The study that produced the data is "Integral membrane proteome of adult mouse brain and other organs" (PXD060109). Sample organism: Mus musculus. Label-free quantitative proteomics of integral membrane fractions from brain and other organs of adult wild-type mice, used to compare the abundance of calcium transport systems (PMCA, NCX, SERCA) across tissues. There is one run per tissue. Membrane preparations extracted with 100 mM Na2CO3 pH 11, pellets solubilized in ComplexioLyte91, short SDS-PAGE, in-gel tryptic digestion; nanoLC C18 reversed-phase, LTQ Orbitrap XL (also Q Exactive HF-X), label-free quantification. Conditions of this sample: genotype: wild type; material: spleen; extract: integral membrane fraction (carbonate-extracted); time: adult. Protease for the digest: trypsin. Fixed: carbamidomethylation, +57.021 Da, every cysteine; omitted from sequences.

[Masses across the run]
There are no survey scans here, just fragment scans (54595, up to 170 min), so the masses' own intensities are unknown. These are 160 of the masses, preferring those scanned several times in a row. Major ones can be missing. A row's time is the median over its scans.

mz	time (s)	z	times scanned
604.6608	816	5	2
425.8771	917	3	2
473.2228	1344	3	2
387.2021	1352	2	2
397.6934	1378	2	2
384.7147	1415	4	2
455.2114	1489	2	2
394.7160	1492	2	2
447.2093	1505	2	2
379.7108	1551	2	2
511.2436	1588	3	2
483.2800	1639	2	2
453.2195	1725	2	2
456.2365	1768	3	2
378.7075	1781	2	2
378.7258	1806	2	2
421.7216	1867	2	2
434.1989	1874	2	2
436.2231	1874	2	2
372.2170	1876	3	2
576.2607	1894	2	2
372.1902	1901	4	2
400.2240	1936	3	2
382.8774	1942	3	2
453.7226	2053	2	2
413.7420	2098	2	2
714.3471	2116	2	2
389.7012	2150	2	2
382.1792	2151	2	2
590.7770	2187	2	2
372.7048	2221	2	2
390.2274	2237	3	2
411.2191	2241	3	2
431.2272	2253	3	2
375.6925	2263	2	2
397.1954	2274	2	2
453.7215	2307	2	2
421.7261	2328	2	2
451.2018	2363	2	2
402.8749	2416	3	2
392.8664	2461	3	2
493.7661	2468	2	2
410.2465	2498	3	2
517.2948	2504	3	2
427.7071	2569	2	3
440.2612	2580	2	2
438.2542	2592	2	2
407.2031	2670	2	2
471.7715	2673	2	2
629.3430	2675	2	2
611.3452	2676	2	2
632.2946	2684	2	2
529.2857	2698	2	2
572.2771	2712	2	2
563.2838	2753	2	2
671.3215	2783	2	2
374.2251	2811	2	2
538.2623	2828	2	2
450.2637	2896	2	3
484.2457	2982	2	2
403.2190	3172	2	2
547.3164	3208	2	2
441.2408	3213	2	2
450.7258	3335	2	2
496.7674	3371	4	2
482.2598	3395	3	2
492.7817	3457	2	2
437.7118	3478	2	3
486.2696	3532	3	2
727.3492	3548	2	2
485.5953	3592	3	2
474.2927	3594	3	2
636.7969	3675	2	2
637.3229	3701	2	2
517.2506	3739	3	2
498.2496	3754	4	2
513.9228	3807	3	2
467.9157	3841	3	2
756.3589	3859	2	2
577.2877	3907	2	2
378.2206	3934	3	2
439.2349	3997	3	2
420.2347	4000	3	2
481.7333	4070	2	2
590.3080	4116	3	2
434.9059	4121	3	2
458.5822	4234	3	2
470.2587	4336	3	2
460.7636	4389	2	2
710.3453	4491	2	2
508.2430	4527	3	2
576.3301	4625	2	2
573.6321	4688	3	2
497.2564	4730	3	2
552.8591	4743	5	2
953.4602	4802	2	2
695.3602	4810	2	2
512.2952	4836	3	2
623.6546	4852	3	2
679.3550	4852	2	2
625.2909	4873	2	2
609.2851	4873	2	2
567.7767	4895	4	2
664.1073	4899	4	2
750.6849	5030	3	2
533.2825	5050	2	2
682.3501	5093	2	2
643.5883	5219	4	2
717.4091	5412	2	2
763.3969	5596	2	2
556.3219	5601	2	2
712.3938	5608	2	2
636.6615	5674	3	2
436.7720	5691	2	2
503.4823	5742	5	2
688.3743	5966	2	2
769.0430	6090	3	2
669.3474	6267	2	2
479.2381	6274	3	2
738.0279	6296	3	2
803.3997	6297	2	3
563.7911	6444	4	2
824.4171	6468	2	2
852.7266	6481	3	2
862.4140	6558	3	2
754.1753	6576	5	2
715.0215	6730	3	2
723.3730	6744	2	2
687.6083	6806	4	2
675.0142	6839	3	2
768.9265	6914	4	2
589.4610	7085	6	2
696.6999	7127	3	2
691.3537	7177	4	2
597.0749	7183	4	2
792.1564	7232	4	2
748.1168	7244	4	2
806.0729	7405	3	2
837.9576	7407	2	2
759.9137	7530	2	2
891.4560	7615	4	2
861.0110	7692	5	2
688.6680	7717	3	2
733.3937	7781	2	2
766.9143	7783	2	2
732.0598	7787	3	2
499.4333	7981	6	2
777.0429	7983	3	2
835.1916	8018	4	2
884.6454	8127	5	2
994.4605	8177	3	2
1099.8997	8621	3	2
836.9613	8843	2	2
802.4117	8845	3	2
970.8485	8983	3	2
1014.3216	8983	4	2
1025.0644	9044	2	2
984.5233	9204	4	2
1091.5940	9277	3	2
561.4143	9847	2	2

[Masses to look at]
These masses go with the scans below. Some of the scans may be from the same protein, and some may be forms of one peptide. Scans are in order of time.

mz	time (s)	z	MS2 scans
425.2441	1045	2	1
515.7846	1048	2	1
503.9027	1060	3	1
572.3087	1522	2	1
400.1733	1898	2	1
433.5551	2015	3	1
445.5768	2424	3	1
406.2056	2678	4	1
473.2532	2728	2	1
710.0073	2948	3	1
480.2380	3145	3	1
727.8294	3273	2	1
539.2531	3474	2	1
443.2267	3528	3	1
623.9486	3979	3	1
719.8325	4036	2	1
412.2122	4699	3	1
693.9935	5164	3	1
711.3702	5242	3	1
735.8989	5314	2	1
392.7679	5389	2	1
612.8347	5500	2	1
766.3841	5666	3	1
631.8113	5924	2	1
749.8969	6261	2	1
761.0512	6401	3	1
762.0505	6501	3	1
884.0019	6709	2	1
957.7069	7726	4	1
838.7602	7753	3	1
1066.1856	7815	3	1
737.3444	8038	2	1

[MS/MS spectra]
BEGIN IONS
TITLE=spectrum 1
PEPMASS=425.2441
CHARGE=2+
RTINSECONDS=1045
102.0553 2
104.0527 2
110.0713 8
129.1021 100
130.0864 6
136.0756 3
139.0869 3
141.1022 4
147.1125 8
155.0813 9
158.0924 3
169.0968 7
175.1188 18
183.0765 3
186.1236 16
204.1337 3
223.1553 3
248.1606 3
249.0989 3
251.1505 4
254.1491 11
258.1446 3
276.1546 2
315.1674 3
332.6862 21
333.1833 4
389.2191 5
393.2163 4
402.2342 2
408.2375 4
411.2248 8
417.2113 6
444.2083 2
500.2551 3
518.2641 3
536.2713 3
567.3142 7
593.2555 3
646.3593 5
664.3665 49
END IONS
Interpretation: GKPGVYTK
Reliability: 99%
Explained peaks:
mz,ion
129.1021,y(1)-18
664.3665,y(6)
332.6862,y(6)^2+
186.1236,b(2)
254.1491,int(PGV)
147.1125,y(1)
411.2248,y(3)
567.3142,y(5)
169.0968,b(2)-17
130.0864,y(1)-17
417.2113,int(PGVY)
646.3593,y(6)-18
393.2163,y(3)-18
136.0756,immonium Y
248.1606,y(2)
518.2641,int(PGVYT)

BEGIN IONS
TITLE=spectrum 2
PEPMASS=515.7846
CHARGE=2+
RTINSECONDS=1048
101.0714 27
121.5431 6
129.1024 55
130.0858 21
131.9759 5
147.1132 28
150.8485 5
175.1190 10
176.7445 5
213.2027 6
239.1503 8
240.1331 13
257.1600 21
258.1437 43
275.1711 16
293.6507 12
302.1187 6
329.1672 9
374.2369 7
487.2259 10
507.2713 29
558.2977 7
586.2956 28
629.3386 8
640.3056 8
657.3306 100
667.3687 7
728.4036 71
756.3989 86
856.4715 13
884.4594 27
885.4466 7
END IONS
Interpretation: RENSVAVQK
Reliability: 99%
Explained peaks:
mz,ion
657.3306,b(6)
756.3989,b(7)
728.4036,a(7)
129.1024,y(1)-18
258.1437,y(2)-17
507.2713,prec-17^2+
147.1132,y(1)
586.2956,b(5)
101.0714,immonium Q
884.4594,b(8)
257.1600,y(2)-18
130.0858,y(1)-17
275.1711,y(2)
293.6507,b(5)^2+
487.2259,b(4)
329.1672,b(6)^2+
640.3056,b(6)-17
629.3386,a(6)
558.2977,a(5)
374.2369,y(3)

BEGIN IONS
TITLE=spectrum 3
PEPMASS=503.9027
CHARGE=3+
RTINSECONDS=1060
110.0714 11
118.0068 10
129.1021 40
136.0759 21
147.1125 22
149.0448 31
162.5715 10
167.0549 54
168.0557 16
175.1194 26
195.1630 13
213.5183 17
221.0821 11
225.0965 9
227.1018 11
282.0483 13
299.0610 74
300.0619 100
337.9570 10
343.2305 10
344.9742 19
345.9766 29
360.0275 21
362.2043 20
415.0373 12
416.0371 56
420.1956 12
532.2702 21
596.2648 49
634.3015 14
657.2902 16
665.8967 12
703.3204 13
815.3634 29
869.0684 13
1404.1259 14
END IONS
Interpretation: NQREETGVSM(ox)SQK
Reliability: 99%
Explained peaks:
mz,ion
596.2648,y(5)
129.1021,y(1)-18
815.3634,b(7)
147.1125,y(1)
532.2702,y(5)-64
362.2043,y(3)
657.2902,b(5)
634.3015,y(11)^2+
225.0965,b(2)-18

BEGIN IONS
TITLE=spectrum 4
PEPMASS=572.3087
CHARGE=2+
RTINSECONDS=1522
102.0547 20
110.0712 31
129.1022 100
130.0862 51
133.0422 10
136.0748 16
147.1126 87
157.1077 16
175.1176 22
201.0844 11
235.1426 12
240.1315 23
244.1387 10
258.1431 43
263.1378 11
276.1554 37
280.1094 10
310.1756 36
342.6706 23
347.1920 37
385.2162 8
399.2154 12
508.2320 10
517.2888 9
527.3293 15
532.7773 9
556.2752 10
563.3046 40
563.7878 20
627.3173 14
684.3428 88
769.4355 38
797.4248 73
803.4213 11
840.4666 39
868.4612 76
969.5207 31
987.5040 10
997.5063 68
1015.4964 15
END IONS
Interpretation: RSPGTGAGLAEK
Reliability: 99%
Explained peaks:
mz,ion
129.1022,y(1)-18
684.3428,b(8)
147.1126,y(1)
868.4612,b(10)
797.4248,b(9)
997.5063,b(11)
130.0862,y(1)-17
258.1431,y(2)-18
563.3046,prec-18^2+
840.4666,a(10)
347.1920,y(3)
276.1554,y(2)
342.6706,b(8)^2+
102.0547,immonium E
563.7878,prec-17^2+
627.3173,b(7)
399.2154,b(9)^2+
201.0844,int(AE)
803.4213,y(9)
987.5040,y(11)
244.1387,b(2)
556.2752,b(6)
517.2888,y(5)

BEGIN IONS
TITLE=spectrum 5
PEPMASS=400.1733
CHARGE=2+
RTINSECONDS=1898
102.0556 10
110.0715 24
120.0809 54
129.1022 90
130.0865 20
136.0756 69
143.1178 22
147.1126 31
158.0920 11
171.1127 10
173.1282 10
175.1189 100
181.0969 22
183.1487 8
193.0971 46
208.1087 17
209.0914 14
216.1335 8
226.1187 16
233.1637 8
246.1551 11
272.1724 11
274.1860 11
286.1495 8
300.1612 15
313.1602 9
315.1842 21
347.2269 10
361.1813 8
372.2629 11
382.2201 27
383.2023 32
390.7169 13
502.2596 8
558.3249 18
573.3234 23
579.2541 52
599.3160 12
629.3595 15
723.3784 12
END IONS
Interpretation: GYGEMSR
Reliability: 85%
Explained peaks:
mz,ion
175.1189,y(1)
136.0756,immonium Y
579.2541,y(5)
193.0971,a(2)
158.0920,y(1)-17
102.0556,immonium E

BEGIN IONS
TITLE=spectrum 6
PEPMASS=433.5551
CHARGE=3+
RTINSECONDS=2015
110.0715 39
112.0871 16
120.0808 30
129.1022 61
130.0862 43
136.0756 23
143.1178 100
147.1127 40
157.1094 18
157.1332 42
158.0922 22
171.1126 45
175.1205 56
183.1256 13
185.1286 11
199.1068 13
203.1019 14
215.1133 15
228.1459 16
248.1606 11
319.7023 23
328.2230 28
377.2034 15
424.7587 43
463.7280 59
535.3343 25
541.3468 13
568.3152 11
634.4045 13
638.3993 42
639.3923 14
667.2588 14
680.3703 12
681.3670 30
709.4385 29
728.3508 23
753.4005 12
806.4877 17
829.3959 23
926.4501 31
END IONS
Interpretation: AVTTPTCGNHIK
Reliability: 99%
Explained peaks:
mz,ion
143.1178,a(2)
129.1022,y(1)-18
463.7280,y(8)^2+
171.1126,b(2)
130.0862,y(1)-17
147.1127,y(1)
110.0715,immonium H
926.4501,y(8)
728.3508,y(6)
829.3959,y(7)
667.2588,int(PTCGNH)
568.3152,y(5)
Likely co-fragmented peptide: RAPPLVGR (2+, m/z 433.27): y(1) 175.1205, b(2) 228.1459, b(5) 535.3343, y(5) 541.3468, b(6) 634.4045, y(6) 638.3993, y(7) 709.4385

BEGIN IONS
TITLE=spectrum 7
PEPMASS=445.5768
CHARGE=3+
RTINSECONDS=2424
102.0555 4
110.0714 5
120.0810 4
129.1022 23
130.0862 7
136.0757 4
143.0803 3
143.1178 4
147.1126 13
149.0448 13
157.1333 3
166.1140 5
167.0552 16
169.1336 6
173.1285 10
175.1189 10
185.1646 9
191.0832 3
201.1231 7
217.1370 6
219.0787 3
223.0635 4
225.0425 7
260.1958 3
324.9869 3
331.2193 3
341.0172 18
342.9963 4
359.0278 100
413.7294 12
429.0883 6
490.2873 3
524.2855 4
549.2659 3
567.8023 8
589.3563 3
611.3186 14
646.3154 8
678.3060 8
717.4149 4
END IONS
Interpretation: LSSSDKQVETLK
Reliability: 99%
Explained peaks:
mz,ion
129.1022,y(1)-18
611.3186,y(11)^2+
147.1126,y(1)
173.1285,a(2)
567.8023,y(10)^2+
201.1231,b(2)
130.0862,y(1)-17
102.0555,immonium E
524.2855,y(9)^2+
717.4149,y(6)
589.3563,y(5)
490.2873,y(4)
260.1958,y(2)

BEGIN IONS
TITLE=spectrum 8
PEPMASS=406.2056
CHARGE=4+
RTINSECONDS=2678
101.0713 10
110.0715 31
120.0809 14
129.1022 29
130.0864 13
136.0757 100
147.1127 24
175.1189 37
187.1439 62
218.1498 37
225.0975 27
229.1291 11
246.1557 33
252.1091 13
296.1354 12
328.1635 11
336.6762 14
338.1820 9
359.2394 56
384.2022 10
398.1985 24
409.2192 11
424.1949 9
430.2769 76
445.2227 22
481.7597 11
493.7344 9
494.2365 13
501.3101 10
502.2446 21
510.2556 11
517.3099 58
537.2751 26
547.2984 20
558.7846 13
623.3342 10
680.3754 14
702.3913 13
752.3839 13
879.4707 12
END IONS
Interpretation: no confident match

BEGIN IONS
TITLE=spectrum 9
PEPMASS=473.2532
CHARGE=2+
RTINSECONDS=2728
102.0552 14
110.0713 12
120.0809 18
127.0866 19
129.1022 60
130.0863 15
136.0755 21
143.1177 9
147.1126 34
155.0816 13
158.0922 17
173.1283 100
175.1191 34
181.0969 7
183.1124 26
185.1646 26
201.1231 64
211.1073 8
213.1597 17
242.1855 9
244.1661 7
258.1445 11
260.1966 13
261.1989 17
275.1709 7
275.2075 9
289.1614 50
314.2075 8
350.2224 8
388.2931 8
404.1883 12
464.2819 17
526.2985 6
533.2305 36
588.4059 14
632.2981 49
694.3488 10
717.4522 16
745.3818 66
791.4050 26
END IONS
Interpretation: SIIVEDNR
Reliability: 99%
Explained peaks:
mz,ion
173.1283,a(2)
745.3818,y(6)
201.1231,b(2)
289.1614,y(2)
632.2981,y(5)
533.2305,y(4)
175.1191,y(1)
183.1124,b(2)-18
185.1646,int(IV-28)
213.1597,int(IV)
158.0922,y(1)-17
102.0552,immonium E
404.1883,y(3)
314.2075,b(3)

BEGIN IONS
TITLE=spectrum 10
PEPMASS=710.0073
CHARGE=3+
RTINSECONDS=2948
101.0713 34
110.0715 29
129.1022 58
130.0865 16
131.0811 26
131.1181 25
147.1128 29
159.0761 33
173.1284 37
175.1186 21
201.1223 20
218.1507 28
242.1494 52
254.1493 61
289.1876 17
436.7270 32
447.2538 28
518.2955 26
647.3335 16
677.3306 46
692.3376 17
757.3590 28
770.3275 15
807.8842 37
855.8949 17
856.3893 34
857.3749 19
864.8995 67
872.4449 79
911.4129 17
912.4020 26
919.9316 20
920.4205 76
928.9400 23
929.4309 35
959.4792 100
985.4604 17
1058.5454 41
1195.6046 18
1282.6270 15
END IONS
Interpretation: ASLQNTCASHVSPQEATQAK
Reliability: 99%
Explained peaks:
mz,ion
959.4792,y(9)
872.4449,y(8)
920.4205,y(17)-17^2+
864.8995,y(16)^2+
254.1493,b(3)-18
129.1022,y(1)-18
242.1494,int(LQ)
677.3306,y(13)^2+
1058.5454,y(10)
807.8842,y(15)^2+
101.0713,immonium Q
856.3893,y(16)-17^2+
159.0761,b(2)
436.7270,y(8)^2+
147.1128,y(1)
110.0715,immonium H
757.3590,y(14)^2+
218.1507,y(2)
447.2538,y(4)
131.0811,a(2)
518.2955,y(5)
928.9400,y(17)^2+
919.9316,y(17)-18^2+
201.1223,y(2)-17
1195.6046,y(11)
985.4604,y(18)^2+
855.8949,y(16)-18^2+
647.3335,y(6)
130.0865,y(1)-17
1282.6270,y(12)

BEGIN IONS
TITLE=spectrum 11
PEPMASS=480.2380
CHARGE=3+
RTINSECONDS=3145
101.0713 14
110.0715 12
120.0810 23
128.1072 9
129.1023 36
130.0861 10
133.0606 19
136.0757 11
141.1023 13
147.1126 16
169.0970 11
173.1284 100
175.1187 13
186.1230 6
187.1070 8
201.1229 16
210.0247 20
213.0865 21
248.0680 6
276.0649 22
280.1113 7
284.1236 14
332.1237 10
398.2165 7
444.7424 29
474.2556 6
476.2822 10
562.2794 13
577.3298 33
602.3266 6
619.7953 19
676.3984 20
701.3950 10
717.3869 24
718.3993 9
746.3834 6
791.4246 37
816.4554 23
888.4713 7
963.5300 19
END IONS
Interpretation: TVDCFVSRPTEK
Reliability: 99%
Explained peaks:
mz,ion
173.1284,a(2)
129.1023,y(1)-18
717.3869,y(6)
816.4554,y(7)
120.0810,immonium F
963.5300,y(8)
619.7953,y(10)^2+
201.1229,b(2)
147.1126,y(1)
562.2794,y(9)^2+
130.0861,y(1)-17
474.2556,y(4)

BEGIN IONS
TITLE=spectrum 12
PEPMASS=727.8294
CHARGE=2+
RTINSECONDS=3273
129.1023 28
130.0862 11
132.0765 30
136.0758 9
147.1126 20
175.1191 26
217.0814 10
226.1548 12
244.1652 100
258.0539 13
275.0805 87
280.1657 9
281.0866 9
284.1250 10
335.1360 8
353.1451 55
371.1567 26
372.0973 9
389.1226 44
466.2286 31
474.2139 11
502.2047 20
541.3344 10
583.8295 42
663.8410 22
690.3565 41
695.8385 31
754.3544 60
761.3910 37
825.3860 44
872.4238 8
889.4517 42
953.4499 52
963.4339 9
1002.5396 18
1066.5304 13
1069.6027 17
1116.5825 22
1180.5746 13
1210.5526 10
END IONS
Interpretation: NCNIQAPAM(ox)YTR
Reliability: 99%
Explained peaks:
mz,ion
275.0805,b(2)
754.3544,y(6)
953.4499,y(8)
825.3860,y(7)
389.1226,b(3)
889.4517,y(8)-64
690.3565,y(6)-64
761.3910,y(7)-64
175.1191,y(1)
1116.5825,y(10)-64
502.2047,b(4)
1002.5396,y(9)-64
1066.5304,y(9)
1180.5746,y(10)
258.0539,b(2)-17
474.2139,a(4)
372.0973,b(3)-17
136.0758,immonium Y

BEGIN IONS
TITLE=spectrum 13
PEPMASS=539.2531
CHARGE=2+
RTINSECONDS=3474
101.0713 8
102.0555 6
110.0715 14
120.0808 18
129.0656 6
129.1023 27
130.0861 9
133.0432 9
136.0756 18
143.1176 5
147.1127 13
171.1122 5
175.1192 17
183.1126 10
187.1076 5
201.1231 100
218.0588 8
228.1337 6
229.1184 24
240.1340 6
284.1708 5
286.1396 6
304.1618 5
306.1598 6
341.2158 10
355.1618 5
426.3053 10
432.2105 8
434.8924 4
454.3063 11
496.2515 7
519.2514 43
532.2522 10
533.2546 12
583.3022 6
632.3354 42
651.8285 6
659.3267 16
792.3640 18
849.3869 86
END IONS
Interpretation: DLGCLSQER
Reliability: 99%
Explained peaks:
mz,ion
201.1231,a(2)
849.3869,y(7)
519.2514,y(4)
632.3354,y(5)
229.1184,b(2)
792.3640,y(6)
175.1192,y(1)
133.0432,immonium C(cam)
218.0588,int(GC)
101.0713,immonium Q
102.0555,immonium E
286.1396,b(3)
143.1176,int(LG-28)
171.1122,int(LG)
304.1618,y(2)

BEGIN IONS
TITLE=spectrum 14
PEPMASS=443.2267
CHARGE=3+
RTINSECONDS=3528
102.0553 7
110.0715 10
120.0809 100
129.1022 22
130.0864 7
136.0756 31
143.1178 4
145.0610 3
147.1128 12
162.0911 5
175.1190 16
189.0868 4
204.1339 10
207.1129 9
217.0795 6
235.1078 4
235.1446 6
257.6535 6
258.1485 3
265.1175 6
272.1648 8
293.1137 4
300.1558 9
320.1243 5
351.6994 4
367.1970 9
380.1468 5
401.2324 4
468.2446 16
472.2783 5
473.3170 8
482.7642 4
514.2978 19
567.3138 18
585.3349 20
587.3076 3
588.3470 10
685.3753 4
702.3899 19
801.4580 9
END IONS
Interpretation: FSEYVNN(deam)GLKR
Reliability: 98%
Explained peaks:
mz,ion
120.0809,immonium F
136.0756,immonium Y
702.3899,y(6)
175.1190,y(1)
588.3470,y(5)
801.4580,y(7)
207.1129,a(2)
473.3170,y(4)
102.0553,immonium E
265.1175,int(EY-28)
380.1468,int(SEY)
293.1137,int(EY)
235.1078,b(2)
401.2324,y(7)^2+
351.6994,y(6)^2+
482.7642,y(8)^2+

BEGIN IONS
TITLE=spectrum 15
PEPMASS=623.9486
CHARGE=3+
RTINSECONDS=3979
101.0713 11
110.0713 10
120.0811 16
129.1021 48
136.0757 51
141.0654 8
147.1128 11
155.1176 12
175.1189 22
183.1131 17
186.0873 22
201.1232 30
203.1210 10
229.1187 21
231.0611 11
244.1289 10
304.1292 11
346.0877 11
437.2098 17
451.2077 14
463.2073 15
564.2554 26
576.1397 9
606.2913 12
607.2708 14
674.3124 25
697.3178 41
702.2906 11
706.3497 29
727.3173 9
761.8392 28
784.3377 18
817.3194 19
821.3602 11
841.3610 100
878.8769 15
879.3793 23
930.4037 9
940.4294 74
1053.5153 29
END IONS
Interpretation: LDDDDDKIVGGYTCQR
Reliability: 99%
Explained peaks:
mz,ion
841.3610,y(7)
940.4294,y(8)
136.0757,immonium Y
201.1232,a(2)
1053.5153,y(9)
564.2554,y(4)
879.3793,y(15)^2+ isotope
175.1189,y(1)
229.1187,b(2)
817.3194,b(7)
784.3377,y(6)
878.8769,y(15)^2+
463.2073,y(3)
346.0877,int(DDD)
231.0611,int(DD)
101.0713,immonium Q
821.3602,y(14)^2+
244.1289,int(DK)
727.3173,y(5)
930.4037,b(8)

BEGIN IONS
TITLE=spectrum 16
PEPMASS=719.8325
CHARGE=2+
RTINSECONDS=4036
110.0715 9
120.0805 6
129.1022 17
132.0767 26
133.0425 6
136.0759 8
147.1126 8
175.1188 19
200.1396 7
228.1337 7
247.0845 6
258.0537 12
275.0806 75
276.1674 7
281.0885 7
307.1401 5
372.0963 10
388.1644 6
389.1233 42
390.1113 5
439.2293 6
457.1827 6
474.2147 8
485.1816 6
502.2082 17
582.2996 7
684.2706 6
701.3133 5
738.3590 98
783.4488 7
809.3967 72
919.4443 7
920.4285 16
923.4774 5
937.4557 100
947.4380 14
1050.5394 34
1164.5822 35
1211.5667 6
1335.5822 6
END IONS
Compared with scan 12, this peptide measures about 15.99 Da lighter. The peaks in common include scan 12's b(2), b(3), b(4) and y(1). Shifted by that mass: that scan's y(6) to 738.3590, y(7) to 809.3967, y(8) to 937.4557, y(9) to 1050.5394, y(10) to 1164.5822.
Interpretation: NCNIQAPAMYTR
Reliability: 99%
Explained peaks:
mz,ion
937.4557,y(8)
738.3590,y(6)
275.0806,b(2)
809.3967,y(7)
389.1233,b(3)
1164.5822,y(10)
1050.5394,y(9)
175.1188,y(1)
502.2082,b(4)
920.4285,y(8)-17
258.0537,b(2)-17
372.0963,b(3)-17
474.2147,a(4)
136.0759,immonium Y
276.1674,y(2)
228.1337,int(NI)
200.1396,int(NI-28)
919.4443,y(8)-18
247.0845,a(2)
439.2293,y(3)
133.0425,immonium C(cam)
485.1816,b(4)-17
388.1644,int(CNI)
684.2706,b(6)-17

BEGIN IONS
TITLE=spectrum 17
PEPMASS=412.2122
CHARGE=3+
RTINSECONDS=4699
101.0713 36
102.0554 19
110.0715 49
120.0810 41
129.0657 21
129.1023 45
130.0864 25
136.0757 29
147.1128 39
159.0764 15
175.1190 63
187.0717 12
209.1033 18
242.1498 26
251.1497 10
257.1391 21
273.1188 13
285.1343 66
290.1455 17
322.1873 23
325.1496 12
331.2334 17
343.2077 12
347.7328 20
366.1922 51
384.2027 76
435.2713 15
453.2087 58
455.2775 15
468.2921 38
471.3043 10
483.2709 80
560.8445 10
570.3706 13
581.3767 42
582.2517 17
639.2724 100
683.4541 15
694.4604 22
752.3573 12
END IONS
Interpretation: HFVVLGEYDR
Reliability: 99%
Explained peaks:
mz,ion
639.2724,y(5)
483.2709,b(4)
384.2027,b(3)
285.1343,b(2)
175.1190,y(1)
453.2087,y(3)
366.1922,b(3)-18
110.0715,immonium H
120.0810,immonium F
136.0757,immonium Y
257.1391,a(2)
102.0554,immonium E
582.2517,y(4)
290.1455,y(2)
455.2775,a(4)
159.0764,int(GE-28)
273.1188,y(2)-17
752.3573,y(6)
187.0717,int(GE)

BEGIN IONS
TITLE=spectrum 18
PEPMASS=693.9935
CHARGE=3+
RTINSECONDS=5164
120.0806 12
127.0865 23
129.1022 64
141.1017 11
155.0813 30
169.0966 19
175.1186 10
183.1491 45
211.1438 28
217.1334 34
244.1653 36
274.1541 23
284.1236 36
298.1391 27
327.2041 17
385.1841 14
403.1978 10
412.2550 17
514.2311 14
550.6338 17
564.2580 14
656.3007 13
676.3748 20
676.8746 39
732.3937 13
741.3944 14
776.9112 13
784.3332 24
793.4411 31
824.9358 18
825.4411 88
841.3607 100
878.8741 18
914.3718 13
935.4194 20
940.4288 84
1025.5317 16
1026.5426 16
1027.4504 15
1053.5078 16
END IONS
Compared with scan 15, the neutral mass is about 210.13 Da heavier. The peaks in common include that scan's y(1), y(4), y(7), y(8), y(9) and y(15)^2+. Shifted by that mass: that scan's b(7) to 1027.4504 (b(9) here).
Interpretation: LPLDDDDDKIVGGYTCQR
Reliability: 90%
Explained peaks:
mz,ion
841.3607,y(7)
940.4288,y(8)
183.1491,a(2)
211.1438,b(2)
784.3332,b(7)
935.4194,y(16)^2+
878.8741,y(15)^2+
327.2041,int(IVGG)
1053.5078,y(9)
1027.4504,b(9)
564.2580,y(4)
514.2311,b(9)^2+
656.3007,y(17)^3+
175.1186,y(1)

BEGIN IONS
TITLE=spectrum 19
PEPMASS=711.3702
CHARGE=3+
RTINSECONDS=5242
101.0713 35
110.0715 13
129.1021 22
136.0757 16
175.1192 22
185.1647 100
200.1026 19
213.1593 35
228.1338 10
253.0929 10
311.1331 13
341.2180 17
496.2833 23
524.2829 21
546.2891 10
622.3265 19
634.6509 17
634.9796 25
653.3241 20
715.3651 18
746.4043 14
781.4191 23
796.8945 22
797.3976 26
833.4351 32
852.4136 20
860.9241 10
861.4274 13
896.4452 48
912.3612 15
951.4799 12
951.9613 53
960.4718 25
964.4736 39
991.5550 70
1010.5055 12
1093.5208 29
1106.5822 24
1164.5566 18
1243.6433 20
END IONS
Interpretation: LVQAQYWHDPIKESVYR
Reliability: 99%
Explained peaks:
mz,ion
185.1647,a(2)
991.5550,y(8)
951.9613,y(15)-17^2+
896.4452,y(14)^2+
213.1593,b(2)
101.0713,immonium Q
797.3976,y(12)^2+ isotope
960.4718,y(15)^2+
1106.5822,y(9)
781.4191,y(6)
496.2833,y(8)^2+
796.8945,y(12)^2+
175.1192,y(1)
524.2829,y(4)
653.3241,y(5)
852.4136,y(13)-17^2+
1243.6433,y(10)
200.1026,int(QA)
622.3265,y(10)^2+
715.3651,y(11)^2+
341.2180,b(3)
136.0757,immonium Y
861.4274,y(13)^2+ isotope
110.0715,immonium H
860.9241,y(13)^2+
228.1338,int(VQ)
253.0929,int(HD)

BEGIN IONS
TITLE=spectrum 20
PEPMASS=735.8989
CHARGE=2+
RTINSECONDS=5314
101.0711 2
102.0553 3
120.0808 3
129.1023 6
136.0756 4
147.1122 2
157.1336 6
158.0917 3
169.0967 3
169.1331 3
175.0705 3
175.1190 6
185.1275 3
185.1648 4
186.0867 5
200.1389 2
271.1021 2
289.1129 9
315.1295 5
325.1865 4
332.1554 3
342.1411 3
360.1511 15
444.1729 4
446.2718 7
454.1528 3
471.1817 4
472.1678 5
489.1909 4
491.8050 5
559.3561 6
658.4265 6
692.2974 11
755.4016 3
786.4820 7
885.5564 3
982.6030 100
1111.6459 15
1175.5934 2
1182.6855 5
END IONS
Interpretation: SSNAEPVQVLSIAR
Reliability: 99%
Explained peaks:
mz,ion
982.6030,y(9)
360.1511,b(4)
1111.6459,y(10)
289.1129,b(3)
786.4820,y(7)
446.2718,y(4)
157.1336,int(IA-28)
559.3561,y(5)
175.1190,y(1)
658.4265,y(6)
315.1295,int(NAE)
1182.6855,y(11)
186.0867,int(NA)
491.8050,y(9)^2+
472.1678,b(5)-17
325.1865,int(PVQ)
489.1909,b(5)
471.1817,b(5)-18
885.5564,y(8)
332.1554,a(4)
185.1275,int(IA)
158.0917,y(1)-17
102.0553,immonium E
175.0705,b(2)
342.1411,b(4)-18
101.0711,immonium Q
271.1021,b(3)-18

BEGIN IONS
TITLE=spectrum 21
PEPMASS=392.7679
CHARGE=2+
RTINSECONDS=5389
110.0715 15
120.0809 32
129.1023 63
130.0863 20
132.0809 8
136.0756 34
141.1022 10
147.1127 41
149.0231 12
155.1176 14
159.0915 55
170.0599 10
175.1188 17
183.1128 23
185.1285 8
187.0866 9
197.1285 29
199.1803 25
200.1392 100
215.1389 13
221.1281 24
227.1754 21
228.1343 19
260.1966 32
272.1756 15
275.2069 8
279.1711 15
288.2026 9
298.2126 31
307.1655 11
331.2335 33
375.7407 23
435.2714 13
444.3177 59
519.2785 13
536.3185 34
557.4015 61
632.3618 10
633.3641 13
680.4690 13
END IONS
Interpretation: NLILALK
Reliability: 99%
Explained peaks:
mz,ion
200.1392,a(2)
129.1023,y(1)-18
557.4015,y(5)
444.3177,y(4)
147.1127,y(1)
331.2335,y(3)
260.1966,y(2)
298.2126,int(ILA)
130.0863,y(1)-17
228.1343,b(2)

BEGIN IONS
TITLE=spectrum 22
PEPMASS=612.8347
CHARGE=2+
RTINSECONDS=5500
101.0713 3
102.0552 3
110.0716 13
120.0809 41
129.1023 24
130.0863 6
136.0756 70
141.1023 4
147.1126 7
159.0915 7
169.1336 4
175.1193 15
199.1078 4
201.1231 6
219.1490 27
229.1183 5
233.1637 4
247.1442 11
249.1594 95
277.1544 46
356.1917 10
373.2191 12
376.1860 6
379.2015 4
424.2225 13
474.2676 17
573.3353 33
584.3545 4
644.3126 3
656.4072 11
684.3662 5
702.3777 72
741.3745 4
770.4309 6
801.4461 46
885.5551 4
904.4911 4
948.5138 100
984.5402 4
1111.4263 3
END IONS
Interpretation: YIFVEVTPTR
Reliability: 99%
Explained peaks:
mz,ion
948.5138,y(8)
249.1594,a(2)
702.3777,y(6)
136.0756,immonium Y
277.1544,b(2)
801.4461,y(7)
120.0809,immonium F
573.3353,y(5)
219.1490,int(FV-28)
474.2676,y(4)
175.1193,y(1)
424.2225,b(3)
373.2191,y(3)
247.1442,int(FV)
356.1917,y(3)-17
201.1231,int(VT)
376.1860,int(FVE)
684.3662,y(6)-18
229.1183,int(VE)
199.1078,int(TP)
102.0552,immonium E

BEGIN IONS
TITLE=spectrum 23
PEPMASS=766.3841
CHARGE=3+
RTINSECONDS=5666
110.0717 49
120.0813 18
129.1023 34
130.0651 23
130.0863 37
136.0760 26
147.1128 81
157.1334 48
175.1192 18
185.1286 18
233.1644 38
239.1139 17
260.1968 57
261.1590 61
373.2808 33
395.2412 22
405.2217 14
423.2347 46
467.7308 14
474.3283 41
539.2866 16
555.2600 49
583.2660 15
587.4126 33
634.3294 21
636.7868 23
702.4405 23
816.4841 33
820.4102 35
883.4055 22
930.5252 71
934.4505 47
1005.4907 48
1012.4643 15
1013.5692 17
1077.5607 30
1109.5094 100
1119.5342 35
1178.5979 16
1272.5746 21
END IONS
Interpretation: AITHPNWNANTM(ox)NNDLTLLK
Reliability: 99%
Explained peaks:
mz,ion
147.1128,y(1)
930.5252,y(8)
260.1968,y(2)
110.0717,immonium H
1005.4907,b(9)
157.1334,a(2)
934.4505,b(8)
423.2347,b(4)
474.3283,y(4)
130.0863,y(1)-17
1119.5342,b(10)
820.4102,b(7)
129.1023,y(1)-18
816.4841,y(7)
373.2808,y(3)
587.4126,y(5)
1077.5607,y(9)
702.4405,y(6)
395.2412,a(4)
634.3294,b(6)
185.1286,b(2)
239.1139,int(TH)
1013.5692,y(9)-64
539.2866,y(9)^2+
1178.5979,y(10)
583.2660,int(PNWNA)
405.2217,b(4)-18
467.7308,b(8)^2+

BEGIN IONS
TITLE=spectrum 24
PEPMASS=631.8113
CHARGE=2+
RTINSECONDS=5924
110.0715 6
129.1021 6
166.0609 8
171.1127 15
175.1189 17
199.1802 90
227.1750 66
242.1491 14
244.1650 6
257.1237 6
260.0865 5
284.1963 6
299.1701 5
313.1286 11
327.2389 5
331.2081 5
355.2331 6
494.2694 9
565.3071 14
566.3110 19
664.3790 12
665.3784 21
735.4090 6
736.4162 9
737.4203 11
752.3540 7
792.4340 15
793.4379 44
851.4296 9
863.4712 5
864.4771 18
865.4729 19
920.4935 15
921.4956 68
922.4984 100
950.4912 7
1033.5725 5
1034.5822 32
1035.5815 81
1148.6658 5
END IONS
Interpretation: (fo)-HFVVLGEYDR
Reliability: 35%
Explained peaks:
mz,ion
175.1189,y(1)
313.1286,b(2)
851.4296,y(7)
166.0609,b(1)
752.3540,y(6)
950.4912,y(8)
110.0715,immonium H

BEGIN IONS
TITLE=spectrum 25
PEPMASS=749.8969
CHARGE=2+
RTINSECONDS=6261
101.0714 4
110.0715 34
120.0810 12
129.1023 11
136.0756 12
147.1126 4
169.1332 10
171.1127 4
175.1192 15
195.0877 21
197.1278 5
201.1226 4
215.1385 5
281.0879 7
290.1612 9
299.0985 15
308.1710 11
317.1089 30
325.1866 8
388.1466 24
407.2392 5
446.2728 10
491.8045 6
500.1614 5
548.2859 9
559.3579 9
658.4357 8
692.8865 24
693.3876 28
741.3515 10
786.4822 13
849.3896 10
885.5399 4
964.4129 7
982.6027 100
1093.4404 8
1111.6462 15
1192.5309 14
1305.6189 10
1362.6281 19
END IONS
Relative to scan 20, this peptide measures about 28.00 Da heavier. Recurring here: scan 20's y(1), y(4), y(5), y(7), y(8), y(9), y(9)^2+ and y(10). Shifted by that mass: scan 20's b(3) to 317.1089, b(4) to 388.1466.
Interpretation: (fo)-SSNAEPVQVLSIAR
Reliability: 60%
Could also be: S(fo)SNAEPVQVLSIAR (prob. 10%); SS(fo)NAEPVQVLSIAR (prob. 10%)
The fragments leave the site open.
Explained peaks under the best match:
mz,ion
982.6027,y(9)
317.1089,b(3)
388.1466,b(4)
299.0985,b(3)-18
175.1192,y(1)
1111.6462,y(10)
786.4822,y(7)
446.2728,y(4)
169.1332,int(PV-28)
559.3579,y(5)
325.1866,int(PVQ)
491.8045,y(9)^2+
197.1278,int(PV)
500.1614,b(5)-17
885.5399,y(8)
201.1226,int(LS)
101.0714,immonium Q

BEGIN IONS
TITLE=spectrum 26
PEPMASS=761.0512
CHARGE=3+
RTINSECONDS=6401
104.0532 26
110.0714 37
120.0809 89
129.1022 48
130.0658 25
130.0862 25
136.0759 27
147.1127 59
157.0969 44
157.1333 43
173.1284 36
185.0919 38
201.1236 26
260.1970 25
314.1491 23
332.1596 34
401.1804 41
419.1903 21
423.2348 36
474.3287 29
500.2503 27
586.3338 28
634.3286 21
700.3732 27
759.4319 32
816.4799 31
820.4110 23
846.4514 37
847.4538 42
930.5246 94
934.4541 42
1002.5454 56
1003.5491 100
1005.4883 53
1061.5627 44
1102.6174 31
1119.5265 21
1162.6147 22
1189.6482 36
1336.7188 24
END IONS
Relative to scan 23, this peptide measures about 16.00 Da lighter. The peaks in common include scan 23's b(8), b(9), b(10), y(1), y(2), y(4), y(7) and y(8). Shifted by that mass: that scan's y(9) to 1061.5627, y(10) to 1162.6147.
Interpretation: AITHPNWNANTMNNDLTLLK
Reliability: 99%
Explained peaks:
mz,ion
930.5246,y(8)
147.1127,y(1)
1005.4883,b(9)
129.1022,y(1)-18
1061.5627,y(9)
157.1333,a(2)
934.4541,b(8)
401.1804,int(NANT)
110.0714,immonium H
423.2348,b(4)
816.4799,y(7)
474.3287,y(4)
104.0532,immonium M
260.1970,y(2)
130.0862,y(1)-17
820.4110,b(7)
1162.6147,y(10)
1119.5265,b(10)
634.3286,b(6)
Likely co-fragmented peptide: SPFSVGVSPSLDLSK (2+, m/z 760.40): b(2) 185.0919, b(3) 332.1596, b(4) 419.1903, y(8) 846.4514, y(10) 1002.5454

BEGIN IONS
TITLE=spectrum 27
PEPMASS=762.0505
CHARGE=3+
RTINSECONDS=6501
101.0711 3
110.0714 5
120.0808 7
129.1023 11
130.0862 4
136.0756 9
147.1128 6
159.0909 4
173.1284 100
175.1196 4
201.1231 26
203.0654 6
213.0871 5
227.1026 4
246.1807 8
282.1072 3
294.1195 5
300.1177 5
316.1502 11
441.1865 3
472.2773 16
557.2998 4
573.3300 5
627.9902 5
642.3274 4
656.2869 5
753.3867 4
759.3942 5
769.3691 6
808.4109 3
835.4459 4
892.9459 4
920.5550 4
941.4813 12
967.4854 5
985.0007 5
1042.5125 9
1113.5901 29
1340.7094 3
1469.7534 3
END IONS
Interpretation: no peptide assigned

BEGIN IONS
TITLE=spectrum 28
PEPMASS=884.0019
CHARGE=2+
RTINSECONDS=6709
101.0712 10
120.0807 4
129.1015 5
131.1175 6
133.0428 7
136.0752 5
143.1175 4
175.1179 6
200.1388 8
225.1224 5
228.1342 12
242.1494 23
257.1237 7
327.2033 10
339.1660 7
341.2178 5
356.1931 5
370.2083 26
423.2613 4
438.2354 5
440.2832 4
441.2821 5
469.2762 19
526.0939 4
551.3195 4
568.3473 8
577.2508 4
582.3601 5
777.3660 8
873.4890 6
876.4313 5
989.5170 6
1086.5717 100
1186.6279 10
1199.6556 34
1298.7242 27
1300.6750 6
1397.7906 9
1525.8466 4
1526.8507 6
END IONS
Interpretation: LQQVVLPLVTVNQCR
Reliability: 99%
Explained peaks:
mz,ion
1086.5717,y(9)
1199.6556,y(10)
1298.7242,y(11)
370.2083,b(3)
242.1494,b(2)
469.2762,b(4)
228.1342,int(QV)
327.2033,int(QVV)
101.0712,immonium Q
1397.7906,y(12)
777.3660,y(6)
200.1388,int(QV-28)
568.3473,b(5)
257.1237,int(QQ)
133.0428,immonium C(cam)
175.1179,y(1)
1526.8507,y(13) isotope
989.5170,y(8)
441.2821,a(4)
356.1931,int(QQV)
225.1224,b(2)-17
876.4313,y(7)
440.2832,int(QVVL)
1525.8466,y(13)
551.3195,b(5)-17
577.2508,y(4)

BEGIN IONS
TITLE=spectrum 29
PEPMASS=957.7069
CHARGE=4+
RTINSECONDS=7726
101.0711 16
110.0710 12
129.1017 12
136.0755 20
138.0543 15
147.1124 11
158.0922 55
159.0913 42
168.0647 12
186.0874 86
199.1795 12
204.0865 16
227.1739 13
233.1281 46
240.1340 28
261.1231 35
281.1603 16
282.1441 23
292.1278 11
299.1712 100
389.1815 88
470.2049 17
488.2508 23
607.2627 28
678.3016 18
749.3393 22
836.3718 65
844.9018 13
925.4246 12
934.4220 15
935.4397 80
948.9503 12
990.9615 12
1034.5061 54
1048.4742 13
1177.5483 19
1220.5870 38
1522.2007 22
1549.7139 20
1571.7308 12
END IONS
Interpretation: NALPYQVSLNSGYHFCGGSLINSQWVVSAAHCYK
Reliability: 90%
Explained peaks:
mz,ion
299.1712,b(3)
389.1815,int(PYQ)
186.0874,b(2)
935.4397,y(8)
836.3718,y(7)
158.0922,a(2)
1034.5061,y(9)
233.1281,int(PY-28)
159.0913,immonium W
1220.5870,y(10)
261.1231,int(PY)
607.2627,y(4)
488.2508,int(PYQV)
282.1441,b(3)-17
749.3393,y(6)
136.0755,immonium Y
1549.7139,y(13)
678.3016,y(5)
470.2049,y(3)
281.1603,b(3)-18
101.0711,immonium Q
227.1739,int(LI)
110.0710,immonium H
129.1017,y(1)-18
199.1795,int(LI-28)
147.1124,y(1)
292.1278,int(YQ)

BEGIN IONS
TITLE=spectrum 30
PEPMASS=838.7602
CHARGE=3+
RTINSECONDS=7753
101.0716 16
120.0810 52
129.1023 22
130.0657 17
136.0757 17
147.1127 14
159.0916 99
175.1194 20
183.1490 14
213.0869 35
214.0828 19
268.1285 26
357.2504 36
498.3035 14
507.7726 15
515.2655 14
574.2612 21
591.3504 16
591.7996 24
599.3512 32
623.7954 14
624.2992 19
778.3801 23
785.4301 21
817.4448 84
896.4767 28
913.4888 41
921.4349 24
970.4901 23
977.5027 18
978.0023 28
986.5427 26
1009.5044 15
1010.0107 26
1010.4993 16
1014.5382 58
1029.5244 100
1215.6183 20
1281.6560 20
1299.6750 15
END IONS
Interpretation: RLEVTWQTPSTWPDPESFPLK
Reliability: 99%
Explained peaks:
mz,ion
1029.5244,y(9)
159.0916,immonium W
817.4448,y(7)
1014.5382,b(8)
120.0810,immonium F
913.4888,b(7)
357.2504,y(3)
213.0869,int(PD)
599.3512,b(5)
986.5427,a(8)
129.1023,y(1)-18
785.4301,b(6)
1281.6560,b(11)-18
101.0716,immonium Q
591.3504,y(5)
507.7726,b(8)^2+
1299.6750,b(11)
515.2655,y(9)^2+
147.1127,y(1)
498.3035,b(4)

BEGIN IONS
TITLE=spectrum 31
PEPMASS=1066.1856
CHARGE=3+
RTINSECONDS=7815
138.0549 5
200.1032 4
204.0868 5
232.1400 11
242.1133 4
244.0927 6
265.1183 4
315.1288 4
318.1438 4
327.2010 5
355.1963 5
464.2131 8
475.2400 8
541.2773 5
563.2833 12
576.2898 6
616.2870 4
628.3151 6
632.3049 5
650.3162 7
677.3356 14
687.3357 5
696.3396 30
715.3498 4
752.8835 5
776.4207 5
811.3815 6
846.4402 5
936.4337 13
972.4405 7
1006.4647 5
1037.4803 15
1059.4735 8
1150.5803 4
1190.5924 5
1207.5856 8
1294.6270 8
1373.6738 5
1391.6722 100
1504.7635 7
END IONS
Interpretation: YTAQVSPVCLASTNEALPSGLTCVTTGWGR
Reliability: 99%
Explained peaks:
mz,ion
1391.6722,y(13)
696.3396,y(13)^2+
1037.4803,y(9)
677.3356,y(6)
936.4337,y(8)
563.2833,b(5)
232.1400,y(2)
464.2131,b(4)
475.2400,y(4)
1207.5856,y(11)
1294.6270,y(12)
1504.7635,y(14)
650.3162,b(6)
576.2898,y(5)
628.3151,int(PVCLAS)
244.0927,int(NE)
632.3049,b(6)-18
1190.5924,b(11)
355.1963,int(LPSG)
846.4402,b(8)
541.2773,int(PVCLA)
687.3357,y(13)-18^2+
752.8835,y(14)^2+
1006.4647,b(9)
1373.6738,y(13)-18
242.1133,int(PSG)
315.1288,int(NEA)
318.1438,b(3)-18
200.1032,int(AQ)
1150.5803,y(10)
265.1183,b(2)

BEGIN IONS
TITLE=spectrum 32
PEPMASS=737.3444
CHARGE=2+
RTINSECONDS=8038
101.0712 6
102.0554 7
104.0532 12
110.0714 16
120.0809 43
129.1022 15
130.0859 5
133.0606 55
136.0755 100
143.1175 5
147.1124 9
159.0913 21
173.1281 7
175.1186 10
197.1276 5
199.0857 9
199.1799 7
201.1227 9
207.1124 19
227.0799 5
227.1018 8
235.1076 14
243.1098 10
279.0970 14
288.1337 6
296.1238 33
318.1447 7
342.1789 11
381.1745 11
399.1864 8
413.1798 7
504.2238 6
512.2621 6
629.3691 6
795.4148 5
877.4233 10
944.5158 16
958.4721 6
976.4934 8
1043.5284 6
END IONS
Interpretation: FSTWINQVMAYN
Reliability: 90%
Explained peaks:
mz,ion
136.0755,immonium Y
133.0606,y(1)
120.0809,immonium F
296.1238,y(2)
159.0913,immonium W
207.1124,a(2)
235.1076,b(2)
279.0970,y(2)-17
104.0532,immonium M
342.1789,int(NQV)
877.4233,b(7)
243.1098,int(NQ)
976.4934,b(8)
318.1447,b(3)-18
101.0712,immonium Q
288.1337,int(TW)
958.4721,b(8)-18
504.2238,b(4)-18

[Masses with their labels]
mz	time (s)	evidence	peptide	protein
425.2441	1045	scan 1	GKPGVYTK	Prss3b
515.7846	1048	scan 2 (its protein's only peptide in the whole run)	RENSVAVQK	Gbp4 (or a close relative) (rests on one peptide)
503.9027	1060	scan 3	NQREETGVSM(ox)SQK	Timm21
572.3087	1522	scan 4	RSPGTGAGLAEK	Gjb1
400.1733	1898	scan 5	GYGEMSR	Timm21
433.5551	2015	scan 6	AVTTPTCGNHIK	Coro7
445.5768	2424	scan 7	LSSSDKQVETLK	Akap1
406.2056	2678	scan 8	not assigned	-
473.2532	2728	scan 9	SIIVEDNR	Timm21
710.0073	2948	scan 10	ASLQNTCASHVSPQEATQAK	Ccdc69
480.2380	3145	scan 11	TVDCFVSRPTEK	Gjb1 (or a close relative)
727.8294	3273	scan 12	NCNIQAPAM(ox)YTR	Ctrl
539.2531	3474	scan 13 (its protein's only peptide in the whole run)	DLGCLSQER	Ccr7 (rests on one peptide)
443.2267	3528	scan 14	FSEYVNN(deam)GLKR	Timm21
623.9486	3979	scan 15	LDDDDDKIVGGYTCQR	Prss3b
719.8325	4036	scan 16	NCNIQAPAMYTR	Ctrl
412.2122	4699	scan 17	HFVVLGEYDR	Ctrl
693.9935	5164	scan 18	LPLDDDDDKIVGGYTCQR	Prss3b
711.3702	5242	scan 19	LVQAQYWHDPIKESVYR	Ppt1
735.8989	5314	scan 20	SSNAEPVQVLSIAR	Ctrl
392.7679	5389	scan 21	NLILALK	Ccdc69
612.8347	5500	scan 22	YIFVEVTPTR	Timm21
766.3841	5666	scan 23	AITHPNWNANTM(ox)NNDLTLLK	Ctrl
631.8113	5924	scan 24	(fo)-HFVVLGEYDR (only a guess)	Ctrl, if the peptide is right
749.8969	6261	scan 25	(fo)-SSNAEPVQVLSIAR (site uncertain)	Ctrl
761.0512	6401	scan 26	AITHPNWNANTMNNDLTLLK	Ctrl
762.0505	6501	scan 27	not assigned	-
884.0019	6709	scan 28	LQQVVLPLVTVNQCR	Ctrl
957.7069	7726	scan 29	NALPYQVSLNSGYHFCGGSLINSQWVVSAAHCYK	Prss3b
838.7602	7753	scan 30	RLEVTWQTPSTWPDPESFPLK	Cntfr
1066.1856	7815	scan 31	YTAQVSPVCLASTNEALPSGLTCVTTGWGR	Ctrl
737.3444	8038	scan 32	FSTWINQVMAYN	Ctrl

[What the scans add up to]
- Scans 1, 15, 18 and 29: 4 peptides of trypsin (Prss3b, Q9CPN9). These scans cover residues 16-67 and 225-232 of its 247 residues.
- Scans 3, 5, 9, 14 and 22: 5 peptides of Mitochondrial import inner membrane translocase subunit Tim21 (Timm21, Q8CCM6). These scans cover residues 86-98, 163-169, 178-188 and 223-240 of its 244 residues.
- Scans 4 and 11: 2 peptides of Gap junction beta-1 protein (Gjb1, P28230). These scans cover residues 176-187 and 265-276 of its 283 residues. 1 of the peptides could also come from a close relative.
- Scans 10 and 21: 2 peptides of Coiled-coil domain-containing protein 69 (Ccdc69, Q3TCJ8). These scans cover residues 66-85 and 147-153 of its 202 residues.
- Scans 12, 16, 17, 20, 23, 25, 26, 28, 31 and 32: 7 peptides of Chymopasin (Ctrl, Q9ER05). These scans cover residues 83-126, 133-162, 174-188, 238-249 and 253-264 of its 264 residues. Scan 24 may belong here too.